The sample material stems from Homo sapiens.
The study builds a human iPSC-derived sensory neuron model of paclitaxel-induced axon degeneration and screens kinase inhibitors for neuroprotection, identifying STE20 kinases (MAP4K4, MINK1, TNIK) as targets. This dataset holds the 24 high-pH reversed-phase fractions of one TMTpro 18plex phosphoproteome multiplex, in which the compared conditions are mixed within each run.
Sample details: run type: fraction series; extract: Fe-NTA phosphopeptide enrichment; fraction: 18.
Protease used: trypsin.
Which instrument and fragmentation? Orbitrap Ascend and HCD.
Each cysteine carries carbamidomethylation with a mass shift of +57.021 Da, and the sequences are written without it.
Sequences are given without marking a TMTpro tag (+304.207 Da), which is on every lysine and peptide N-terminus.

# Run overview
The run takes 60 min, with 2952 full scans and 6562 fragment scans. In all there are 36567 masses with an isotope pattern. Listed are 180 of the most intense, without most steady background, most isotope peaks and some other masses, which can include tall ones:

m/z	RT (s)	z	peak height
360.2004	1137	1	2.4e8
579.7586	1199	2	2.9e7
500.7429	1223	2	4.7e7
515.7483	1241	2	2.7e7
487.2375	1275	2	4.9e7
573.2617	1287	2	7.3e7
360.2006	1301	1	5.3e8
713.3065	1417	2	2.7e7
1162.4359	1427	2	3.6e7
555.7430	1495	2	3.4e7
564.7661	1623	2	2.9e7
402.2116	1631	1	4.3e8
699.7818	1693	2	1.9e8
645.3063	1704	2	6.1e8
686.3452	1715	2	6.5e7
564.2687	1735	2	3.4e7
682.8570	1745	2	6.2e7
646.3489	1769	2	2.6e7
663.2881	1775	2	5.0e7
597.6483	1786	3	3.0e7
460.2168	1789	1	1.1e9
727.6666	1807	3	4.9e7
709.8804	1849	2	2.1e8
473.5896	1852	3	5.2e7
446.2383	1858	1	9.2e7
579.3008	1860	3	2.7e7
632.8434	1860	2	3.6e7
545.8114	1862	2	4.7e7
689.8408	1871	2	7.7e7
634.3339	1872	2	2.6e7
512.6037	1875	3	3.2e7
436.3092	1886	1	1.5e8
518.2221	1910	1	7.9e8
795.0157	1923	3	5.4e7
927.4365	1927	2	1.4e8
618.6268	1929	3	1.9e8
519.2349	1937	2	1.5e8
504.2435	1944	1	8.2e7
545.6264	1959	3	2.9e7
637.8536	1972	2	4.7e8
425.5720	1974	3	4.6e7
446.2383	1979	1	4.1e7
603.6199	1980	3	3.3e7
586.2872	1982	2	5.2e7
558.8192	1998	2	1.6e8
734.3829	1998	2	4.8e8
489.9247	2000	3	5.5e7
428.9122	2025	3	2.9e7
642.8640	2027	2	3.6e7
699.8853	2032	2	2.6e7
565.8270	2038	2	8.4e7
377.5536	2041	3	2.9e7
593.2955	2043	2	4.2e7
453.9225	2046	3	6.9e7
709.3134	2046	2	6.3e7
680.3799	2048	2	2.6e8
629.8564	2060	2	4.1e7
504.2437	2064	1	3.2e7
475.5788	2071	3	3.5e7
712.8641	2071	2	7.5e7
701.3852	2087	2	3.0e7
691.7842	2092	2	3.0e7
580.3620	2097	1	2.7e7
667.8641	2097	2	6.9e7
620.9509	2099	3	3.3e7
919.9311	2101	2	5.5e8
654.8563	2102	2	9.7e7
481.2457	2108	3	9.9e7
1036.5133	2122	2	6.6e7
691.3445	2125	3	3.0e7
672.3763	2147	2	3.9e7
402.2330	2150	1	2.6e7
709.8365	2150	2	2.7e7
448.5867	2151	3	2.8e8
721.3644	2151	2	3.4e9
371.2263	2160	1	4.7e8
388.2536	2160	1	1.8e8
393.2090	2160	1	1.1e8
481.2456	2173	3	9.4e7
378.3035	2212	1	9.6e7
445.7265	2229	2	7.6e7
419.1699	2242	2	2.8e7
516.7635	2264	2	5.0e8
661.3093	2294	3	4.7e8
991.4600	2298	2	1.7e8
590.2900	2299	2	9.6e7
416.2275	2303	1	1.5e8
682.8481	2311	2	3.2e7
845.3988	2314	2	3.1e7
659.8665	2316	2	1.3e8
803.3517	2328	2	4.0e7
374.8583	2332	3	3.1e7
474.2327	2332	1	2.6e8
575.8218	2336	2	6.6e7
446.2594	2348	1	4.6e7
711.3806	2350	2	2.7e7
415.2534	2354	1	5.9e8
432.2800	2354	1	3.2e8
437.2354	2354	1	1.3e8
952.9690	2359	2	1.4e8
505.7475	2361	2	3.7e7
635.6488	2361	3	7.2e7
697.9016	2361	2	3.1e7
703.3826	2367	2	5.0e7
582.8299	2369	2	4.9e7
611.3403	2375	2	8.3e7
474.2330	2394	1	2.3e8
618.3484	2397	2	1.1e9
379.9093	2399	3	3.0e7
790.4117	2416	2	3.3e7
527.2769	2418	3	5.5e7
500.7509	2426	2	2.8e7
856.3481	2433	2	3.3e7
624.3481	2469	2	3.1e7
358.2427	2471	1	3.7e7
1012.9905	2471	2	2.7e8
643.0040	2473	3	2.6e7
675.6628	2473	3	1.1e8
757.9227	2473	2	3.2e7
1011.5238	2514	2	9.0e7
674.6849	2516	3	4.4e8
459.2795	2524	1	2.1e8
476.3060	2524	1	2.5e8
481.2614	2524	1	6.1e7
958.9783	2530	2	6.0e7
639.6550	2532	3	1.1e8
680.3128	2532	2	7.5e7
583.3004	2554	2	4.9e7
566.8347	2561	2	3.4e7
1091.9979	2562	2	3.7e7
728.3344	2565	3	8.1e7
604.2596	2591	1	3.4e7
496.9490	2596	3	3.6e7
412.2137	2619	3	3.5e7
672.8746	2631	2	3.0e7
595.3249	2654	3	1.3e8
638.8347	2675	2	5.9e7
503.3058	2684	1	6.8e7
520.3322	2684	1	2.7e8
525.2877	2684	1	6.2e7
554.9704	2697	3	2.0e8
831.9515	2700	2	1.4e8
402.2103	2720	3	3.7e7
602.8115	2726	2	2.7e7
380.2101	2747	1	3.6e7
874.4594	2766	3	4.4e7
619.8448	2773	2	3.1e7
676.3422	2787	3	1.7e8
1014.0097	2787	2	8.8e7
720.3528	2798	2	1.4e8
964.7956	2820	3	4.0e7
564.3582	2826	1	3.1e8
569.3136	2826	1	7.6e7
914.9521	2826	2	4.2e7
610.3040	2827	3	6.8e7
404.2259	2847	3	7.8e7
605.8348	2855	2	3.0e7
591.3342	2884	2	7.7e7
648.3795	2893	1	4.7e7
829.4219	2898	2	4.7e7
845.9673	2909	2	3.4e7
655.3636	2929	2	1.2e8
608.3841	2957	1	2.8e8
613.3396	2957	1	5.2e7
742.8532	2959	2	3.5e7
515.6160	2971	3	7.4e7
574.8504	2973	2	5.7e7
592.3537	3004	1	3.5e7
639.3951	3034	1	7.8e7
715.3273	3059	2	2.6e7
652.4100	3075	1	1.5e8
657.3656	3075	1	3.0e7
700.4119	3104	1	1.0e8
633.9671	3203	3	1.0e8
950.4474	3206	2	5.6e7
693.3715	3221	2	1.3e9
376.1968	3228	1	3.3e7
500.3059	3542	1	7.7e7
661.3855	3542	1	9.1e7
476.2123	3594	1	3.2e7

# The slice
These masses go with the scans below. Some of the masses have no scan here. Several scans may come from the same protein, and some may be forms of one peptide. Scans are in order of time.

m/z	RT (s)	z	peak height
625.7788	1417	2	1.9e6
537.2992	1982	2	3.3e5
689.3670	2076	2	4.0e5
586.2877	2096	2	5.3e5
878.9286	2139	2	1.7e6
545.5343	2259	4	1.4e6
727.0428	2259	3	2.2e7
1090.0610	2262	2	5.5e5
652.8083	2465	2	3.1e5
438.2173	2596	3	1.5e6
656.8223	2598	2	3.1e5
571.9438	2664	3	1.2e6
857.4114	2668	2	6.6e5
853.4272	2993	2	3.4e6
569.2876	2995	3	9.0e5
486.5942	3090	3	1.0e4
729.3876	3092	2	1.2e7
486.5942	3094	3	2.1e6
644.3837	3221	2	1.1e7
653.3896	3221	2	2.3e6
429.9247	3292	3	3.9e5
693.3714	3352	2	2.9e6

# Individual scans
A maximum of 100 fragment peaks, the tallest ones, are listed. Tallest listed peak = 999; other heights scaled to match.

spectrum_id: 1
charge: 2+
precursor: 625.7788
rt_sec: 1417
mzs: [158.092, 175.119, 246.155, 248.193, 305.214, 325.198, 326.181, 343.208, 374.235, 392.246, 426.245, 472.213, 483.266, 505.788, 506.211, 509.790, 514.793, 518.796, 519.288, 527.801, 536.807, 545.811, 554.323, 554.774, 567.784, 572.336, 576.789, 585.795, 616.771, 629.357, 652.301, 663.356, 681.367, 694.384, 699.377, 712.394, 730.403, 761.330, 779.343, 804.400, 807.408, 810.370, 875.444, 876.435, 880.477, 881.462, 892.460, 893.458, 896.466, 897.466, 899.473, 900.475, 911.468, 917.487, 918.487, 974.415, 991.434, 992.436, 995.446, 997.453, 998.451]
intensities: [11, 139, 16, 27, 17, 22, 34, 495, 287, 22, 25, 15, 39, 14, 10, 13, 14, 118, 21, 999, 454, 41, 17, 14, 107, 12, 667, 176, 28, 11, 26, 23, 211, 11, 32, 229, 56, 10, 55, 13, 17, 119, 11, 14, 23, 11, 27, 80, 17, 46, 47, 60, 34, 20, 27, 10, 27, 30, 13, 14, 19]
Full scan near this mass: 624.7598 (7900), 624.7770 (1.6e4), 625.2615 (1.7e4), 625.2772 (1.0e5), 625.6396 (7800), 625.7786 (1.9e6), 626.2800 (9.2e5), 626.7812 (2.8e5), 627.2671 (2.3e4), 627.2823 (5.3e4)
Best candidate: S[Phospho]PTGT[Phospho]PAR - 99%
Protein: Transformer-2 protein homolog alpha (TRA2A, Q13595)
Assigned peaks:
mz,ion
175.119,y1+ +R
246.155,y2+ +A
343.208,y3+ +P
779.343,y7+
472.213,b1+ +S[Phospho]
158.092,y1-NH3+
325.198,y3-H2O+
326.181,y3-NH3+
426.245,y4-H3PO4+
506.211,y4-H2O+
483.266,y5-H3PO4+
681.367,y7-H3PO4+
761.330,y7-H2O+
572.336,b3-H3PO4+
652.301,b3-H2O+
629.357,b4-H3PO4+
810.370,b5-H3PO4+
576.789,prec-H3PO4++
616.771,prec-H2O++
305.214,cleaved tag

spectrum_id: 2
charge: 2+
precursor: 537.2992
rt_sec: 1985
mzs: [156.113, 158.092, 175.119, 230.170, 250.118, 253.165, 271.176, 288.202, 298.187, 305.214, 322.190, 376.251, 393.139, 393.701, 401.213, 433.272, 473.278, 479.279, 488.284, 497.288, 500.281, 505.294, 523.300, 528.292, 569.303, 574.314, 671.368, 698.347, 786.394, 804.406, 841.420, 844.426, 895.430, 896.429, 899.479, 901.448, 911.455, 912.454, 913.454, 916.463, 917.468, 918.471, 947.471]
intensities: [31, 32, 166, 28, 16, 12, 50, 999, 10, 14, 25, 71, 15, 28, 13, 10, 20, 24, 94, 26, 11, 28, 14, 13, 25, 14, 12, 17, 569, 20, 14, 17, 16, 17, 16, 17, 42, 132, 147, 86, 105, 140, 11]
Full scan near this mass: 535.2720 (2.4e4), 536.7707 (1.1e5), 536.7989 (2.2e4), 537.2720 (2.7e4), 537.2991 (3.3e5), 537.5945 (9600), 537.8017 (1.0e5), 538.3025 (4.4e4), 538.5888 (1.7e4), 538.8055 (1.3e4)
Best candidate: AES[Dehydrated]PDLR - 90%
Protein: Pre-mRNA 3'-end-processing factor FIP1 (FIP1L1, Q6UN15)
Assigned peaks:
mz,ion
175.119,y1+ +R
288.202,y2+ +L
500.281,y4+ +PD
569.303,y5+ +S[Dehydrated]
698.347,y6+ +E
376.251,b1+ +A
505.294,b2+ +E
574.314,b3+ +S[Dehydrated]
671.368,b4+ +P
786.394,b5+ +D
899.479,b6+ +L
158.092,y1-NH3+
271.176,y2-NH3+
528.292,prec-H2O++
305.214,cleaved tag

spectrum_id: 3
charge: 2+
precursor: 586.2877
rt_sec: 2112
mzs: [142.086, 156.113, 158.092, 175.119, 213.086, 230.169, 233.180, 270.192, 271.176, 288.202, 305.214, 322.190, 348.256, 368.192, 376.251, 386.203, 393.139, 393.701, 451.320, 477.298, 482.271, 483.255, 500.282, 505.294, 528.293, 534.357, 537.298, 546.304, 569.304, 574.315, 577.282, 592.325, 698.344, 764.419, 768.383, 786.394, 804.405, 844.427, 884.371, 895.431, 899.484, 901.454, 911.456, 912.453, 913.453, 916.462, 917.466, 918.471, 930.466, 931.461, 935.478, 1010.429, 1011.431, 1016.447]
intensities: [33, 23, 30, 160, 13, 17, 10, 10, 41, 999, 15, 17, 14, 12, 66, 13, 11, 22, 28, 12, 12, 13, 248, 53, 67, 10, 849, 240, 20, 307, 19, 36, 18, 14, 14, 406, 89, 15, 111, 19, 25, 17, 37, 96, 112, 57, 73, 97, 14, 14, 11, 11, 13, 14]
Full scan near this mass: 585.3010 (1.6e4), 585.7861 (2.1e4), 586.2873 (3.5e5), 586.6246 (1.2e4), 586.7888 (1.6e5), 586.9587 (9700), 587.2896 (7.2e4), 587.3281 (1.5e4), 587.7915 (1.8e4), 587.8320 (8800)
Compared with scan 2, the neutral mass is about 97.98 Da heavier. The peaks in common include scan 2's b1+, b2+, y1+, y2+ and y4+. Shifted by that mass: that scan's b5+ to 884.371.
Best candidate: AES[Phospho]PDLR - 99%
Protein: Pre-mRNA 3'-end-processing factor FIP1 (FIP1L1, Q6UN15)
Assigned peaks:
mz,ion
175.119,y1+ +R
288.202,y2+ +L
500.282,y4+ +PD
376.251,b1+ +A
505.294,b2+ +E
884.371,b5+ +S[Phospho]PD
158.092,y1-NH3+
270.192,y2-H2O+
271.176,y2-NH3+
386.203,y3-NH3+
482.271,y4-H2O+
483.255,y4-NH3+
569.304,y5-H3PO4+
698.344,y6-H3PO4+
574.315,b3-H3PO4+
786.394,b5-H3PO4+
899.484,b6-H3PO4+
348.256,a1+
477.298,a2+
537.298,prec-H3PO4++
577.282,prec-H2O++
213.086,internal PD
305.214,cleaved tag

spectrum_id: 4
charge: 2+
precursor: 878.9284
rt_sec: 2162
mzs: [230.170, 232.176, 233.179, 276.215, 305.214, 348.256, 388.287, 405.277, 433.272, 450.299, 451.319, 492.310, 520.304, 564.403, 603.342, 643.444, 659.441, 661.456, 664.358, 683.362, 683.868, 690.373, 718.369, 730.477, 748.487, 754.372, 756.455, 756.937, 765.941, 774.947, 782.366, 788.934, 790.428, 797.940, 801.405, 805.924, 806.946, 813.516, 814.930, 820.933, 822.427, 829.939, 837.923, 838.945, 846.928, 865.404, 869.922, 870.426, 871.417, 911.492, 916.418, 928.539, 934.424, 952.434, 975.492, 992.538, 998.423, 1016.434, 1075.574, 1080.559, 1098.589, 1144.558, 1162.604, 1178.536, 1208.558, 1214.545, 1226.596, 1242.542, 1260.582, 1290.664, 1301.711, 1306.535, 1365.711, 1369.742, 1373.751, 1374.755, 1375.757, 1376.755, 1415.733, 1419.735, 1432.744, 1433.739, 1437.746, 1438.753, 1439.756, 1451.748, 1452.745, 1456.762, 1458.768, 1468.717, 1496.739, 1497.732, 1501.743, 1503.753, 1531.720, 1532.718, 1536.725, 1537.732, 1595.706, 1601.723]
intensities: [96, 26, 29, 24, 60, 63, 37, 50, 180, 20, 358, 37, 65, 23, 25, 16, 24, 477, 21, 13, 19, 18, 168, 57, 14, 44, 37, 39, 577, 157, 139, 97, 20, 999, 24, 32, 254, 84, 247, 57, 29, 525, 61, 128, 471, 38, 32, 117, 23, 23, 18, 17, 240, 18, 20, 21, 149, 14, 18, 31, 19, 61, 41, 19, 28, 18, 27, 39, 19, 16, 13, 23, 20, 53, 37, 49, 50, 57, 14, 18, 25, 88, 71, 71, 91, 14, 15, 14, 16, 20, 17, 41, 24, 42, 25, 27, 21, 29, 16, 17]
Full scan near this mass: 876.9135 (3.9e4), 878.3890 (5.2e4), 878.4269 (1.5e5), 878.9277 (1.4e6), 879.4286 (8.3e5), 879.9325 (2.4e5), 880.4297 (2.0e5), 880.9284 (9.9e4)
Best candidate: QSM[Oxidation]DM[Oxidation]S[Phospho]PIK - 99%
Protein: ATP-dependent RNA helicase DHX8 (DHX8, Q14562)
Assigned peaks:
mz,ion
451.319,y1+ +K
564.403,y2+ +I
661.456,y3+ +P
975.492,y5+ +M[Oxidation]S[Phospho]
433.272,b1+ +Q
520.304,b2+ +S
782.366,b4+ +M[Oxidation]D
1306.535,b8+
643.444,y3-H2O+
730.477,y4-H3PO4+
911.492,y5-CH4SO+
992.538,y6-H3PO4+
1226.596,y8-H3PO4+
1260.582,y8-CH4SO+
603.342,b3-CH4SO+
718.369,b4-CH4SO+
865.404,b5-CH4SO+
998.423,b6-H3PO4+
1208.558,b8-H3PO4+
1242.542,b8-CH4SO+
405.277,a1+
492.310,a2+
754.372,a4+
829.939,prec-H3PO4++
846.928,prec-CH4SO++
869.922,prec-H2O++
305.214,cleaved tag

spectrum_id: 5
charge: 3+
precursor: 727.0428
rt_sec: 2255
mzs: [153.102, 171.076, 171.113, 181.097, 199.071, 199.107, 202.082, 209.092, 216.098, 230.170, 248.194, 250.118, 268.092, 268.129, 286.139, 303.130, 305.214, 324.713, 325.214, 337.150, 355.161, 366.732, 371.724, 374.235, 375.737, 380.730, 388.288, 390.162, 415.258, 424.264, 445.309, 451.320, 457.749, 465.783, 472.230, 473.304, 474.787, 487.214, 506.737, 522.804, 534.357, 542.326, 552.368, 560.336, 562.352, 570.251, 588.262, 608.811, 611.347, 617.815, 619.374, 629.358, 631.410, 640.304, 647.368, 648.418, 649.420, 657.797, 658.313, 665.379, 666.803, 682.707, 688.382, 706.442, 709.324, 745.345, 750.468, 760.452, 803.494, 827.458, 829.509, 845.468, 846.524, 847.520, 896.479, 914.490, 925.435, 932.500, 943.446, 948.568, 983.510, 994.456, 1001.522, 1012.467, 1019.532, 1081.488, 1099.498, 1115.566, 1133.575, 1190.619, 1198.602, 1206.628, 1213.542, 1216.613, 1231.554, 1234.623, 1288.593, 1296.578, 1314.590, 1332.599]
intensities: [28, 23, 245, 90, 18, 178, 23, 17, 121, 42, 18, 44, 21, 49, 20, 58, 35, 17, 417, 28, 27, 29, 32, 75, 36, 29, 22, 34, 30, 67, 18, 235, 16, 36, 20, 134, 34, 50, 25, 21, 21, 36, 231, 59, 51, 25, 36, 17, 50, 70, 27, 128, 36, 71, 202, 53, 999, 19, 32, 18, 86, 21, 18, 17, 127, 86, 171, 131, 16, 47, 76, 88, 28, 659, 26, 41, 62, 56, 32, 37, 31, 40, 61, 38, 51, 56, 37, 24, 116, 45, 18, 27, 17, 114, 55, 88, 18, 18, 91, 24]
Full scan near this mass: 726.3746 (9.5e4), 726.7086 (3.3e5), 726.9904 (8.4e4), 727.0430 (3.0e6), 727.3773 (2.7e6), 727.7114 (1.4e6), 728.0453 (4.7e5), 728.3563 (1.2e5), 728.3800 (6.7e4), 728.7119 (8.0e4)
Best candidate: S[Phospho]VSSPTSSNTPTPTK - 98%
Protein: Cytospin-B (SPECC1, Q5M775)
Assigned peaks:
mz,ion
451.320,y1+ +K
552.368,y2+ +T
649.420,y3+ +P
325.214,y3++
750.468,y4+ +T
375.737,y4++
847.520,y5+ +P
424.264,y5++
948.568,y6+ +T
474.787,y6++
658.313,b3+ +S[Phospho]VS
745.345,b4+ +S
943.446,b6+ +PT
1231.554,b9+ +SSN
1332.599,b10+ +T
534.357,y2-H2O+
631.410,y3-H2O+
366.732,y4-H2O++
829.509,y5-H2O+
415.258,y5-H2O++
465.783,y6-H2O++
522.804,y7-H2O++
473.304,b2-H3PO4+
560.336,b3-H3PO4+
640.304,b3-H2O+
647.368,b4-H3PO4+
845.468,b6-H3PO4+
925.435,b6-H2O+
932.500,b7-H3PO4+
1012.467,b7-H2O+
1019.532,b8-H3PO4+
1099.498,b8-H2O+
1133.575,b9-H3PO4+
1213.542,b9-H2O+
1234.623,b10-H3PO4+
1314.590,b10-H2O+
171.113,internal PT-CO
181.097,internal PT-H2O
199.107,internal PT
202.082,internal SN
216.098,internal NT
268.129,internal SPT-H2O
286.139,internal SPT
303.130,internal SNT
390.162,internal TSSN
487.214,internal PTSSN
588.262,internal PTSSNT
305.214,cleaved tag

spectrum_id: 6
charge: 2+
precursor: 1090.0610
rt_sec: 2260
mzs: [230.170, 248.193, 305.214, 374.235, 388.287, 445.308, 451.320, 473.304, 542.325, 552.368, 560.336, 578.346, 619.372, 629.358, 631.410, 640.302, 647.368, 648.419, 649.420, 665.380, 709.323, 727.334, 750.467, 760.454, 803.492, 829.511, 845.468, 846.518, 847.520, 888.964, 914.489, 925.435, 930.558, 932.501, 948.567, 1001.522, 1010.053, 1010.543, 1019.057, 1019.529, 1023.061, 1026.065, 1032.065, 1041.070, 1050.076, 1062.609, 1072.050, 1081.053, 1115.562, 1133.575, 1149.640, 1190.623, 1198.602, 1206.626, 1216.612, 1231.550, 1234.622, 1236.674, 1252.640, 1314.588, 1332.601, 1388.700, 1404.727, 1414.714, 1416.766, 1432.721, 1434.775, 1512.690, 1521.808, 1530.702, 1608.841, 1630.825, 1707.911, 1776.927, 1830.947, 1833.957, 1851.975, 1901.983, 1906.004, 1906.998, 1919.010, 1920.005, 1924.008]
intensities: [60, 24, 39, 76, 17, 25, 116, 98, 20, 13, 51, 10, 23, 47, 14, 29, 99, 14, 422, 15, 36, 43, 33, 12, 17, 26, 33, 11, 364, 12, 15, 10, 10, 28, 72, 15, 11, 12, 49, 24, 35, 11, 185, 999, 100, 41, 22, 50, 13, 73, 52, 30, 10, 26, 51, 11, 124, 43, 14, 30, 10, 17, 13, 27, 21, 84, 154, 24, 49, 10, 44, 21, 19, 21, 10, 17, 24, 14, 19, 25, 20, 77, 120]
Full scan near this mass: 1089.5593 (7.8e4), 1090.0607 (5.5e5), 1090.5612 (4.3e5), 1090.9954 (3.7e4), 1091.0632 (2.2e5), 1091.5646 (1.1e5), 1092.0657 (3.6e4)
Same neutral mass as scan 5, at another charge and at about the same time. Recurring here: that scan's b9+, b10+, y1+, y2+, y3+, y4+, y5+ and y6+.
Best candidate: S[Phospho]VSSPTSSNTPTPTK - 99%
Protein: Cytospin-B (SPECC1, Q5M775)
Assigned peaks:
mz,ion
451.320,y1+ +K
552.368,y2+ +T
649.420,y3+ +P
750.467,y4+ +T
847.520,y5+ +P
948.567,y6+ +T
1062.609,y7+ +N
1149.640,y8+ +S
1236.674,y9+ +S
1434.775,y11+ +PT
1521.808,y12+ +S
1608.841,y13+ +S
1707.911,y14+ +V
1231.550,b9+
1332.601,b10+ +T
1530.702,b12+ +PT
631.410,y3-H2O+
829.511,y5-H2O+
930.558,y6-H2O+
1416.766,y11-H2O+
473.304,b2-H3PO4+
560.336,b3-H3PO4+
640.302,b3-H2O+
647.368,b4-H3PO4+
727.334,b4-H2O+
845.468,b6-H3PO4+
925.435,b6-H2O+
932.501,b7-H3PO4+
1019.529,b8-H3PO4+
1133.575,b9-H3PO4+
1234.622,b10-H3PO4+
1314.588,b10-H2O+
1432.721,b12-H3PO4+
1512.690,b12-H2O+
1630.825,b14-H3PO4+
1041.070,prec-H3PO4++
1081.053,prec-H2O++
305.214,cleaved tag

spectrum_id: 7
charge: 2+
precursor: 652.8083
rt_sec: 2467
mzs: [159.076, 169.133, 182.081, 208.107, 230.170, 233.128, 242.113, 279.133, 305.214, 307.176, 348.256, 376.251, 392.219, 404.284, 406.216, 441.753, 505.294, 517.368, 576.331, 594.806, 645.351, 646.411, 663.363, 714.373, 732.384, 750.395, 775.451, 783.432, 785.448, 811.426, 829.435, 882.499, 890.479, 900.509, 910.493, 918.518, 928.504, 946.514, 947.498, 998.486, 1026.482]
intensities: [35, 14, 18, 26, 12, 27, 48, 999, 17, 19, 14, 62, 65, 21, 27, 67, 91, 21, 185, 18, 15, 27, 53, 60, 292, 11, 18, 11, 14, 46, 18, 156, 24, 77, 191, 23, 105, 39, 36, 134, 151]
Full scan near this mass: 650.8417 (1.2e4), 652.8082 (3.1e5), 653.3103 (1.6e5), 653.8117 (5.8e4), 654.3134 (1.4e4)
Best candidate: AEASS[Phospho]PVPY - 99%
Protein: Tight junction protein 1 (TJP1, Q07157)
Assigned peaks:
mz,ion
182.081,y1+ +Y
279.133,y2+ +P
376.251,b1+ +A
505.294,b2+ +E
576.331,b3+ +A
663.363,b4+ +S
1026.482,b7+ +S[Phospho]PV
645.351,b4-H2O+
732.384,b5-H3PO4+
829.435,b6-H3PO4+
928.504,b7-H3PO4+
348.256,a1+
998.486,a7+
159.076,internal AS
305.214,cleaved tag

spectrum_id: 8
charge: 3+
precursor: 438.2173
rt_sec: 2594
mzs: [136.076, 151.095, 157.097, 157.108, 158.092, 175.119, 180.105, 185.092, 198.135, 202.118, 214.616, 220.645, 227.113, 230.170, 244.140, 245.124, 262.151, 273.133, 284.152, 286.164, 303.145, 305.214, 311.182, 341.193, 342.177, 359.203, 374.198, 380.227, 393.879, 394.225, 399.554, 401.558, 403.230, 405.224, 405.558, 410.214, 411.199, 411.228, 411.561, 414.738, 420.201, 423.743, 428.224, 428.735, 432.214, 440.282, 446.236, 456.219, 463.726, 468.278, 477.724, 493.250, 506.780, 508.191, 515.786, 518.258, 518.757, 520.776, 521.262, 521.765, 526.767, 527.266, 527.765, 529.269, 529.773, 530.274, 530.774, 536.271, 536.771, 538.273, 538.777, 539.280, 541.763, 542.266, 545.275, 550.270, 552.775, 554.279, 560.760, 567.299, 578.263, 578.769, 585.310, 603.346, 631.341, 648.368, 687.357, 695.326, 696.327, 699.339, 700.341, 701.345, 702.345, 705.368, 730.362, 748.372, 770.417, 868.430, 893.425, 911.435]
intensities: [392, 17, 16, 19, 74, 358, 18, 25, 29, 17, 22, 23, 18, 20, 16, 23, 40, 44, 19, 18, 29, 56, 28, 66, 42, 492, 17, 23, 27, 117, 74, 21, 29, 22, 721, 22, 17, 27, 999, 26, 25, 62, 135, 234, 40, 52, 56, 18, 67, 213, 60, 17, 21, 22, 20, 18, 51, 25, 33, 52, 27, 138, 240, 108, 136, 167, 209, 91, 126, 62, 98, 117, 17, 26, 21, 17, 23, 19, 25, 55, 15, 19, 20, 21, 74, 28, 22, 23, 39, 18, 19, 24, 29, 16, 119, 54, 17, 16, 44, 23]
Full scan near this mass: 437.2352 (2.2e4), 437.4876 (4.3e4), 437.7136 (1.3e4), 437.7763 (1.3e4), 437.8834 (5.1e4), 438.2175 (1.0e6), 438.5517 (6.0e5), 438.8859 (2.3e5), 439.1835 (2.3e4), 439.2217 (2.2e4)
Best candidate: YYRS[Phospho]PSR - 99%
Protein: Arginine/serine-rich protein 1 (RSRP1, Q9BUV0)
Assigned peaks:
mz,ion
175.119,y1+ +R
262.151,y2+ +S
359.203,y3+ +P
180.105,y3++
468.278,b1+ +Y
631.341,b2+ +Y
394.225,b3++ +R
477.724,b4++ +S[Phospho]
157.108,y1-H2O+
158.092,y1-NH3+
244.140,y2-H2O+
245.124,y2-NH3+
341.193,y3-H2O+
342.177,y3-NH3+
428.224,y4-H3PO4+
508.191,y4-H2O+
214.616,y4-H3PO4++
374.198,y6-H3PO4++
770.417,b3-NH3+
428.735,b4-H3PO4++
520.776,b6-H3PO4++
560.760,b6-H2O++
440.282,a1+
603.346,a2+
405.558,prec-H3PO4+++
432.214,prec-H2O+++
157.097,internal PS-CO
185.092,internal PS
136.076,imm Y
305.214,cleaved tag

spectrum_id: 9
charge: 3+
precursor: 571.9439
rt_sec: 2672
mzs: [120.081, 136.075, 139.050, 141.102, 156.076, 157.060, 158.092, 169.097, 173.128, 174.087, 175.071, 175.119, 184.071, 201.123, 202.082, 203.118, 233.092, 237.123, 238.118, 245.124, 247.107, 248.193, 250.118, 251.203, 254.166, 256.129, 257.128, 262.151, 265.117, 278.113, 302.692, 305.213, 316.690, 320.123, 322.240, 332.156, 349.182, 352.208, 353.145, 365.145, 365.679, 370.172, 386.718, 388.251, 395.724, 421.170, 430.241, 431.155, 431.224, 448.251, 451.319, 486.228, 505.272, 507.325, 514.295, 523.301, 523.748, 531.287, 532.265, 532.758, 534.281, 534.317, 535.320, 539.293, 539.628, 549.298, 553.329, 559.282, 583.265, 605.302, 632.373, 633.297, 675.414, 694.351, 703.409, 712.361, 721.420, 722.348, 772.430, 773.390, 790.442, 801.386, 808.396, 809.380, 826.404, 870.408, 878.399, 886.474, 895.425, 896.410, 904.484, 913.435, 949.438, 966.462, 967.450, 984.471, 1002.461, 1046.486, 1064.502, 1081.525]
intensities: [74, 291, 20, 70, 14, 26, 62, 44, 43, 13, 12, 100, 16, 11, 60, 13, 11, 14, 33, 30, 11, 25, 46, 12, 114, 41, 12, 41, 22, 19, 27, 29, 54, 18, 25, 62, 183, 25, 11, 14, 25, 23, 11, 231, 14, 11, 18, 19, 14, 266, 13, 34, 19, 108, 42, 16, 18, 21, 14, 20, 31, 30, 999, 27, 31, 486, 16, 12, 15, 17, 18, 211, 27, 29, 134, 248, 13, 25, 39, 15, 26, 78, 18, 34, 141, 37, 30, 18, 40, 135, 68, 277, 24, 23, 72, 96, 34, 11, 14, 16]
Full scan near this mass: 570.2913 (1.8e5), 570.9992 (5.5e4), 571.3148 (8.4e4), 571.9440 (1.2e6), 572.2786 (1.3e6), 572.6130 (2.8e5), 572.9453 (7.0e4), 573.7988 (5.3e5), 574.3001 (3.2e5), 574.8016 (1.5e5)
Best candidate: T[Phospho]FPASNYTVSSR - 99%
Protein: Serine/threonine-protein kinase LATS1 (LATS1, O95835)
Assigned peaks:
mz,ion
175.119,y1+ +R
262.151,y2+ +S
349.182,y3+ +S
448.251,y4+ +V
549.298,y5+ +T
712.361,y6+ +Y
826.404,y7+ +N
913.435,y8+ +S
984.471,y9+ +A
1081.525,y10+ +P
486.228,b1+ +T[Phospho]
633.297,b2+ +F
801.386,b4+ +PA
1002.461,b6+ +SN
158.092,y1-NH3+
245.124,y2-NH3+
332.156,y3-NH3+
430.241,y4-H2O+
431.224,y4-NH3+
531.287,y5-H2O+
694.351,y6-H2O+
808.396,y7-H2O+
809.380,y7-NH3+
895.425,y8-H2O+
896.410,y8-NH3+
966.462,y9-H2O+
967.450,y9-NH3+
1064.502,y10-NH3+
532.758,y10-NH3++
535.320,b2-H3PO4+
632.373,b3-H3PO4+
703.409,b4-H3PO4+
790.442,b5-H3PO4+
870.408,b5-H2O+
904.484,b6-H3PO4+
605.302,a2+
773.390,a4+
141.102,internal PA-CO
157.060,internal SS-H2O
169.097,internal PA
173.128,internal TV-CO
174.087,internal SN-CO
175.071,internal SS
184.071,internal SN-H2O
201.123,internal TV
202.082,internal SN
237.123,internal YT-CO
238.118,internal PAS-H2O
247.107,internal YT-H2O
250.118,internal NY-CO
256.129,internal PAS
265.117,internal YT
278.113,internal NY
365.145,internal SNY
370.172,internal PASN
120.081,imm F
136.075,imm Y
305.213,cleaved tag

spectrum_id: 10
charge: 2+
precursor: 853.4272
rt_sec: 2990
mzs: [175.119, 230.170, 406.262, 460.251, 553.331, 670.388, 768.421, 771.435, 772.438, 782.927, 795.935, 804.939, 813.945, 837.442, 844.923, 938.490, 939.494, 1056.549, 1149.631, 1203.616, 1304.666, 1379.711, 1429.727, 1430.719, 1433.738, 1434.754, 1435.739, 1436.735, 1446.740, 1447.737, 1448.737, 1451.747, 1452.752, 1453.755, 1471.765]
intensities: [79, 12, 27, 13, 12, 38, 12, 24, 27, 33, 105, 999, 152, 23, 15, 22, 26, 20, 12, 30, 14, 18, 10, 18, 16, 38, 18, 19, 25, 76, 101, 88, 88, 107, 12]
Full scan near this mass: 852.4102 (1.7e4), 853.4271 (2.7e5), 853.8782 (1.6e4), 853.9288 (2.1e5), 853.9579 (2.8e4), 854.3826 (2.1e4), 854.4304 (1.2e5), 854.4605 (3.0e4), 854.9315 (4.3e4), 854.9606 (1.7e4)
Best candidate: TFSQS[Phospho]TPIGLDR - 85%
Protein: Isoform 6 of Spermatogenesis-associated protein 13 (SPATA13, Q96N96-6) (or a close relative)
Assigned peaks:
mz,ion
175.119,y1+ +R
460.251,y4+ +GLD
670.388,y6+ +PI
771.435,y7+ +T
406.262,b1+ +T
553.331,b2+ +F
768.421,b4+ +SQ
837.442,b5-H3PO4+
938.490,b6-H3PO4+
939.494,b6-H3PO4+ iso1

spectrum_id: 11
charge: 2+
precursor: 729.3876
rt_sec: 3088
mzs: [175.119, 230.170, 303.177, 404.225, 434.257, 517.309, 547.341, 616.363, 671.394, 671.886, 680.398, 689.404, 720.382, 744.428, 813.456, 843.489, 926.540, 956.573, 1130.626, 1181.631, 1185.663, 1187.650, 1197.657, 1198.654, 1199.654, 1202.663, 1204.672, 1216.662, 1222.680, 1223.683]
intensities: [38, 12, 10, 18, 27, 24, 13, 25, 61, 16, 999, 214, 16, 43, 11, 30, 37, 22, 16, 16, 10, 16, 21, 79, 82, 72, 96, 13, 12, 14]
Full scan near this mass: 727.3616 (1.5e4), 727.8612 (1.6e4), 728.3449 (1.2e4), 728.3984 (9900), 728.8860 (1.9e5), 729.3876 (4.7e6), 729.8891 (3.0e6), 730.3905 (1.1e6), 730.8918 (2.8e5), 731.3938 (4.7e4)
Best candidate: ELS[Phospho]QVLTQR - 99%
Protein: Isoform 2 of F-actin-capping protein subunit beta (CAPZB, P47756-1)
Assigned peaks:
mz,ion
175.119,y1+ +R
303.177,y2+ +Q
404.225,y3+ +T
517.309,y4+ +L
744.428,y6+ +QV
434.257,b1+ +E
547.341,b2+ +L
813.456,y7-H3PO4+
926.540,y8-H3PO4+
616.363,b3-H3PO4+
843.489,b5-H3PO4+
956.573,b6-H3PO4+
680.398,prec-H3PO4++
720.382,prec-H2O++

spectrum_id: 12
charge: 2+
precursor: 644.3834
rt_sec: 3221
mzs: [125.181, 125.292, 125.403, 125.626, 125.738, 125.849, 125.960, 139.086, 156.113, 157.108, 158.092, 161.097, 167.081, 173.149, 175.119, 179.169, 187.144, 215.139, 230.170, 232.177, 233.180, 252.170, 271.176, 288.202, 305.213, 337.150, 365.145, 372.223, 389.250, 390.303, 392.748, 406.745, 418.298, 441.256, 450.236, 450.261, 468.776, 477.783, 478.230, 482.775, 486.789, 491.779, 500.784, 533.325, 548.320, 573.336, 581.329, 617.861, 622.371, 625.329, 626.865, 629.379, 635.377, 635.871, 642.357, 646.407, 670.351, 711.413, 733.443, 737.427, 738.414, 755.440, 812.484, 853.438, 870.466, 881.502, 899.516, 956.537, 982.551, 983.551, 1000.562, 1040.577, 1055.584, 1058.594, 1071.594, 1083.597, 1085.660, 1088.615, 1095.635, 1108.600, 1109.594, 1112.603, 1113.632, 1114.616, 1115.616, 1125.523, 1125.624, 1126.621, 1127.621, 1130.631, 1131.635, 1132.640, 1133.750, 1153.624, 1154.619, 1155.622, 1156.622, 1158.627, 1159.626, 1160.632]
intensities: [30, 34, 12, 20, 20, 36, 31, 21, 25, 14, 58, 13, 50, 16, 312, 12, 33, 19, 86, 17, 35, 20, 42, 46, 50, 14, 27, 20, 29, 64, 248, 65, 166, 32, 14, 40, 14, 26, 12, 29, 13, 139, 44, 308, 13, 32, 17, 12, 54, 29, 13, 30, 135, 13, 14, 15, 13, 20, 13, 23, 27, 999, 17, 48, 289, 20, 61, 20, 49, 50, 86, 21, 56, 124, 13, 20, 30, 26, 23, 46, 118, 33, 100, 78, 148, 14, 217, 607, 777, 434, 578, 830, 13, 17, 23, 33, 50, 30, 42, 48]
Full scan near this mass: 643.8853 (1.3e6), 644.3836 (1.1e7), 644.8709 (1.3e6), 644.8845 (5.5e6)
Best candidate: IDIS[Dehydrated]PSTLR - 75% / IDISPS[Dehydrated]TLR - 10%
Protein: Bcl-2-associated transcription factor 1 (BCLAF1, Q9NYF8)
Assigned peaks, taking the likeliest candidate:
mz,ion
175.119,y1+ +R
288.202,y2+ +L
389.250,y3+ +T
573.336,y5+ +PS
642.357,y6+ +S[Dehydrated]
755.440,y7+ +I
870.466,y8+ +D
418.298,b1+ +I
533.325,b2+ +D
646.407,b3+ +I
812.484,b5+ +S[Dehydrated]P
899.516,b6+ +S
1000.562,b7+ +T
157.108,y1-H2O+
158.092,y1-NH3+
271.176,y2-NH3+
372.223,y3-NH3+
625.329,y6-NH3+
737.427,y7-H2O+
738.414,y7-NH3+
853.438,y8-NH3+
881.502,b6-H2O+
982.551,b7-H2O+
1095.635,b8-H2O+
390.303,a1+
635.377,prec-H2O++
635.871,prec-NH3++
305.213,cleaved tag
983.551,b7-H2O+ iso1

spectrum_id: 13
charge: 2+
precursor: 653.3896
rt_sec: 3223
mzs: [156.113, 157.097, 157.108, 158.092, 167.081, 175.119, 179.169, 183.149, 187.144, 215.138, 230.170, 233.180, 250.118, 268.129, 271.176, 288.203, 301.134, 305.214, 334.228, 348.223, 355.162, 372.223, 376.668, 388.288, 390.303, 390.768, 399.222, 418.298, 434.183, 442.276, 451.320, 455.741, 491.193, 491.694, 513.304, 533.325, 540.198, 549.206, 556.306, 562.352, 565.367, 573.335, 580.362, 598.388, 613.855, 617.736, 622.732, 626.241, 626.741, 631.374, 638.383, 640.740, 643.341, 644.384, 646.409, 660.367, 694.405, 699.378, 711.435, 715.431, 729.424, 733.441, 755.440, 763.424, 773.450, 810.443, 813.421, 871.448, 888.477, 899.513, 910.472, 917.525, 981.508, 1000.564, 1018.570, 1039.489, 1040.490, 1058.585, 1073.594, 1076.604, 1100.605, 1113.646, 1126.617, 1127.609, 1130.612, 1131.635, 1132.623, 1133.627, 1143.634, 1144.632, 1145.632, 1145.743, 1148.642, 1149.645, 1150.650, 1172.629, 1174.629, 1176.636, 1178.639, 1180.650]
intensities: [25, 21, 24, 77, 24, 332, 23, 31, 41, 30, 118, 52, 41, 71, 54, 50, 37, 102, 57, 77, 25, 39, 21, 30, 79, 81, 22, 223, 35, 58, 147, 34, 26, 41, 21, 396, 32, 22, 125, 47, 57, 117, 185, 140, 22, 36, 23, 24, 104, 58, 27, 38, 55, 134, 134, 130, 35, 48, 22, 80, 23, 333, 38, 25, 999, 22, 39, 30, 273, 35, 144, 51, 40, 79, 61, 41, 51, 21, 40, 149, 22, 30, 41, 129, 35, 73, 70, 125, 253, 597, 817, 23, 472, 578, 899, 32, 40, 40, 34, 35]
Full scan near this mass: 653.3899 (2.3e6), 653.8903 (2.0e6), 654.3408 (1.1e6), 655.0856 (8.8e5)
Best candidate: IDISPSTLR - 99%
Protein: Bcl-2-associated transcription factor 1 (BCLAF1, Q9NYF8)
Assigned peaks:
mz,ion
175.119,y1+ +R
288.203,y2+ +L
573.335,y5+ +PST
660.367,y6+ +S
773.450,y7+ +I
888.477,y8+ +D
418.298,b1+ +I
533.325,b2+ +D
646.409,b3+ +I
733.441,b4+ +S
917.525,b6+ +PS
1018.570,b7+ +T
157.108,y1-H2O+
158.092,y1-NH3+
271.176,y2-NH3+
372.223,y3-NH3+
556.306,y5-NH3+
643.341,y6-NH3+
755.440,y7-H2O+
871.448,y8-NH3+
715.431,b4-H2O+
899.513,b6-H2O+
1000.564,b7-H2O+
1113.646,b8-H2O+
390.303,a1+
644.384,prec-H2O++
399.222,internal PSTL
305.214,cleaved tag

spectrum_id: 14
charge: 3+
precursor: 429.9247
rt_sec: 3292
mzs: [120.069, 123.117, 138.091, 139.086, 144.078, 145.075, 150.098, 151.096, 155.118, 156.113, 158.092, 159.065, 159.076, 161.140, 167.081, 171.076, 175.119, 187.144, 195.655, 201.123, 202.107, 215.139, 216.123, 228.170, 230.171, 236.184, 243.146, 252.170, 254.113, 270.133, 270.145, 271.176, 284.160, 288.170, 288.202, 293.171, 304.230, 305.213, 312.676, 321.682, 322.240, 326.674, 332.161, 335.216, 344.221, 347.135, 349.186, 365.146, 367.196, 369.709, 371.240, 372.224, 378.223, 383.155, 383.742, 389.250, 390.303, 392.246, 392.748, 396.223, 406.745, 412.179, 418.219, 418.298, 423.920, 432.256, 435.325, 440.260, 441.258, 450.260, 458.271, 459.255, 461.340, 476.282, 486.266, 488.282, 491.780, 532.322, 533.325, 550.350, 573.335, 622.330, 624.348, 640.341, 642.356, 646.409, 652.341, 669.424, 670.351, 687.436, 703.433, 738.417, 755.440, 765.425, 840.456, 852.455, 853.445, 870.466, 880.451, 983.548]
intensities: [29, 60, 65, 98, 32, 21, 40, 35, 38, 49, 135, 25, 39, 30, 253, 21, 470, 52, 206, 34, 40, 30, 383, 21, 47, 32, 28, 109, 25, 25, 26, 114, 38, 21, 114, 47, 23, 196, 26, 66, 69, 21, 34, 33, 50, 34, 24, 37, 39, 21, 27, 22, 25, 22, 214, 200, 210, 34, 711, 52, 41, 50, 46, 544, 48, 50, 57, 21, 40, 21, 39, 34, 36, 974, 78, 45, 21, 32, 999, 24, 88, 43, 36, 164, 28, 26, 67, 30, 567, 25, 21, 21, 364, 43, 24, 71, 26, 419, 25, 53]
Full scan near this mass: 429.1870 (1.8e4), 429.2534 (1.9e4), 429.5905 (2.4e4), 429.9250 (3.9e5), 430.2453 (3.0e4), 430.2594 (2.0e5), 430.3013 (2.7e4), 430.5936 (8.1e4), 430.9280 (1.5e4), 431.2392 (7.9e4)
Relative to scan 13, this peptide measures about 18.01 Da lighter. The peaks in common include scan 13's b1+, b2+, b3+, y1+, y2+ and y5+. Shifted by that mass: that scan's y6+ to 642.356, y7+ to 755.440, y8+ to 870.466.
Best candidate: IDIS[Dehydrated]PSTLR - 90%
Protein: Bcl-2-associated transcription factor 1 (BCLAF1, Q9NYF8)
Assigned peaks:
mz,ion
175.119,y1+ +R
288.202,y2+ +L
389.250,y3+ +T
476.282,y4+ +S
573.335,y5+ +P
642.356,y6+ +S[Dehydrated]
321.682,y6++
755.440,y7+ +I
378.223,y7++
870.466,y8+ +D
418.298,b1+ +I
533.325,b2+ +D
646.409,b3+ +I
158.092,y1-NH3+
271.176,y2-NH3+
371.240,y3-H2O+
372.224,y3-NH3+
458.271,y4-H2O+
459.255,y4-NH3+
624.348,y6-H2O+
312.676,y6-H2O++
738.417,y7-NH3+
369.709,y7-NH3++
852.455,y8-H2O+
853.445,y8-NH3+
390.303,a1+
423.920,prec-H2O+++
139.086,internal S[Dehydrated]P-CO
167.081,internal S[Dehydrated]P
187.144,internal TL-CO
215.139,internal TL
254.113,internal S[Dehydrated]PS
367.196,internal IS[Dehydrated]PS
305.213,cleaved tag

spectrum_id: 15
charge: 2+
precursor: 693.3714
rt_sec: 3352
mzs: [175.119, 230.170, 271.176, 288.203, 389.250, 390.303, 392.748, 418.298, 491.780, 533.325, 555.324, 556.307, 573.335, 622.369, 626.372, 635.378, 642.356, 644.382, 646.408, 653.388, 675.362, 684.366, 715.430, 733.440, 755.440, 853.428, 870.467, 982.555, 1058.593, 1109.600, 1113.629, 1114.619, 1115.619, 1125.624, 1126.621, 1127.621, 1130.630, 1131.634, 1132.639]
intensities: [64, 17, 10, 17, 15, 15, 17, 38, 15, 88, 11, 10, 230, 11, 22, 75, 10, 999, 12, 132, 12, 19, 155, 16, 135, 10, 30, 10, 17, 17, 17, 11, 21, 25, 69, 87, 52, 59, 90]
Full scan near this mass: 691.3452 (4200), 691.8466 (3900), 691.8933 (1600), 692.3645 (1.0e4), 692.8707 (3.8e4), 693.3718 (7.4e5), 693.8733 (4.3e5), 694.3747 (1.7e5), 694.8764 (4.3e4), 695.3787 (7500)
Compared with scan 13, this peptide measures about 79.96 Da heavier. Recurring here: that scan's b1+, b2+, b3+, y1+, y2+ and y5+.
Best candidate: IDIS[Phospho]PSTLR - 98%
Protein: Bcl-2-associated transcription factor 1 (BCLAF1, Q9NYF8)
Assigned peaks:
mz,ion
175.119,y1+ +R
288.203,y2+ +L
389.250,y3+ +T
573.335,y5+ +PS
418.298,b1+ +I
533.325,b2+ +D
646.408,b3+ +I
271.176,y2-NH3+
555.324,y5-H2O+
556.307,y5-NH3+
642.356,y6-H3PO4+
755.440,y7-H3PO4+
870.467,y8-H3PO4+
715.430,b4-H3PO4+
390.303,a1+
644.382,prec-H3PO4++
684.366,prec-H2O++

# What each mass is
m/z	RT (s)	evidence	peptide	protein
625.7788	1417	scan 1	S[Phospho]PTGT[Phospho]PAR	TRA2A
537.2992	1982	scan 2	AES[Dehydrated]PDLR	FIP1L1
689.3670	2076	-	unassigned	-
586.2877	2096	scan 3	AES[Phospho]PDLR	FIP1L1
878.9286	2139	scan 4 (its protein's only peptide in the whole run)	QSM[Oxidation]DM[Oxidation]S[Phospho]PIK	DHX8 (rests on one peptide)
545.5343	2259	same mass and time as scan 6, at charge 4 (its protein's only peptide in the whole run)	S[Phospho]VSSPTSSNTPTPTK	SPECC1 (rests on one peptide)
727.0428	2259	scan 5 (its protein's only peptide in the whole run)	S[Phospho]VSSPTSSNTPTPTK	SPECC1 (rests on one peptide)
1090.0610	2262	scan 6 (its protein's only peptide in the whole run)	S[Phospho]VSSPTSSNTPTPTK	SPECC1 (rests on one peptide)
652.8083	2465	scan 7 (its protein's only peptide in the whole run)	AEASS[Phospho]PVPY	TJP1 (rests on one peptide)
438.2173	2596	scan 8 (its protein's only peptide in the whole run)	YYRS[Phospho]PSR	RSRP1 (rests on one peptide)
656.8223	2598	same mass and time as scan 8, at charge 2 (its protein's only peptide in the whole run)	YYRS[Phospho]PSR	RSRP1 (rests on one peptide)
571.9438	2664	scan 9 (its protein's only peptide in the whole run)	T[Phospho]FPASNYTVSSR	LATS1 (rests on one peptide)
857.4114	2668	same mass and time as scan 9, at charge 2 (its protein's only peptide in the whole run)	T[Phospho]FPASNYTVSSR	LATS1 (rests on one peptide)
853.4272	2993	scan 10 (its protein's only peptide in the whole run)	TFSQS[Phospho]TPIGLDR	SPATA13 (or a close relative) (rests on one peptide)
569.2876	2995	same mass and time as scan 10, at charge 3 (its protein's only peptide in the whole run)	TFSQS[Phospho]TPIGLDR	SPATA13 (or a close relative) (rests on one peptide)
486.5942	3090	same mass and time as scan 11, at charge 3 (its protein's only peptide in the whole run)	ELS[Phospho]QVLTQR	CAPZB (rests on one peptide)
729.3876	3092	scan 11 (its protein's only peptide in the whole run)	ELS[Phospho]QVLTQR	CAPZB (rests on one peptide)
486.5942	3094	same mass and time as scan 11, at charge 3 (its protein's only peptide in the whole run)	ELS[Phospho]QVLTQR	CAPZB (rests on one peptide)
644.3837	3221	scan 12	IDIS[Dehydrated]PSTLR (site uncertain)	BCLAF1
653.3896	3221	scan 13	IDISPSTLR	BCLAF1
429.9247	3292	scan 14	IDIS[Dehydrated]PSTLR	BCLAF1
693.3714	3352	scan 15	IDIS[Phospho]PSTLR	BCLAF1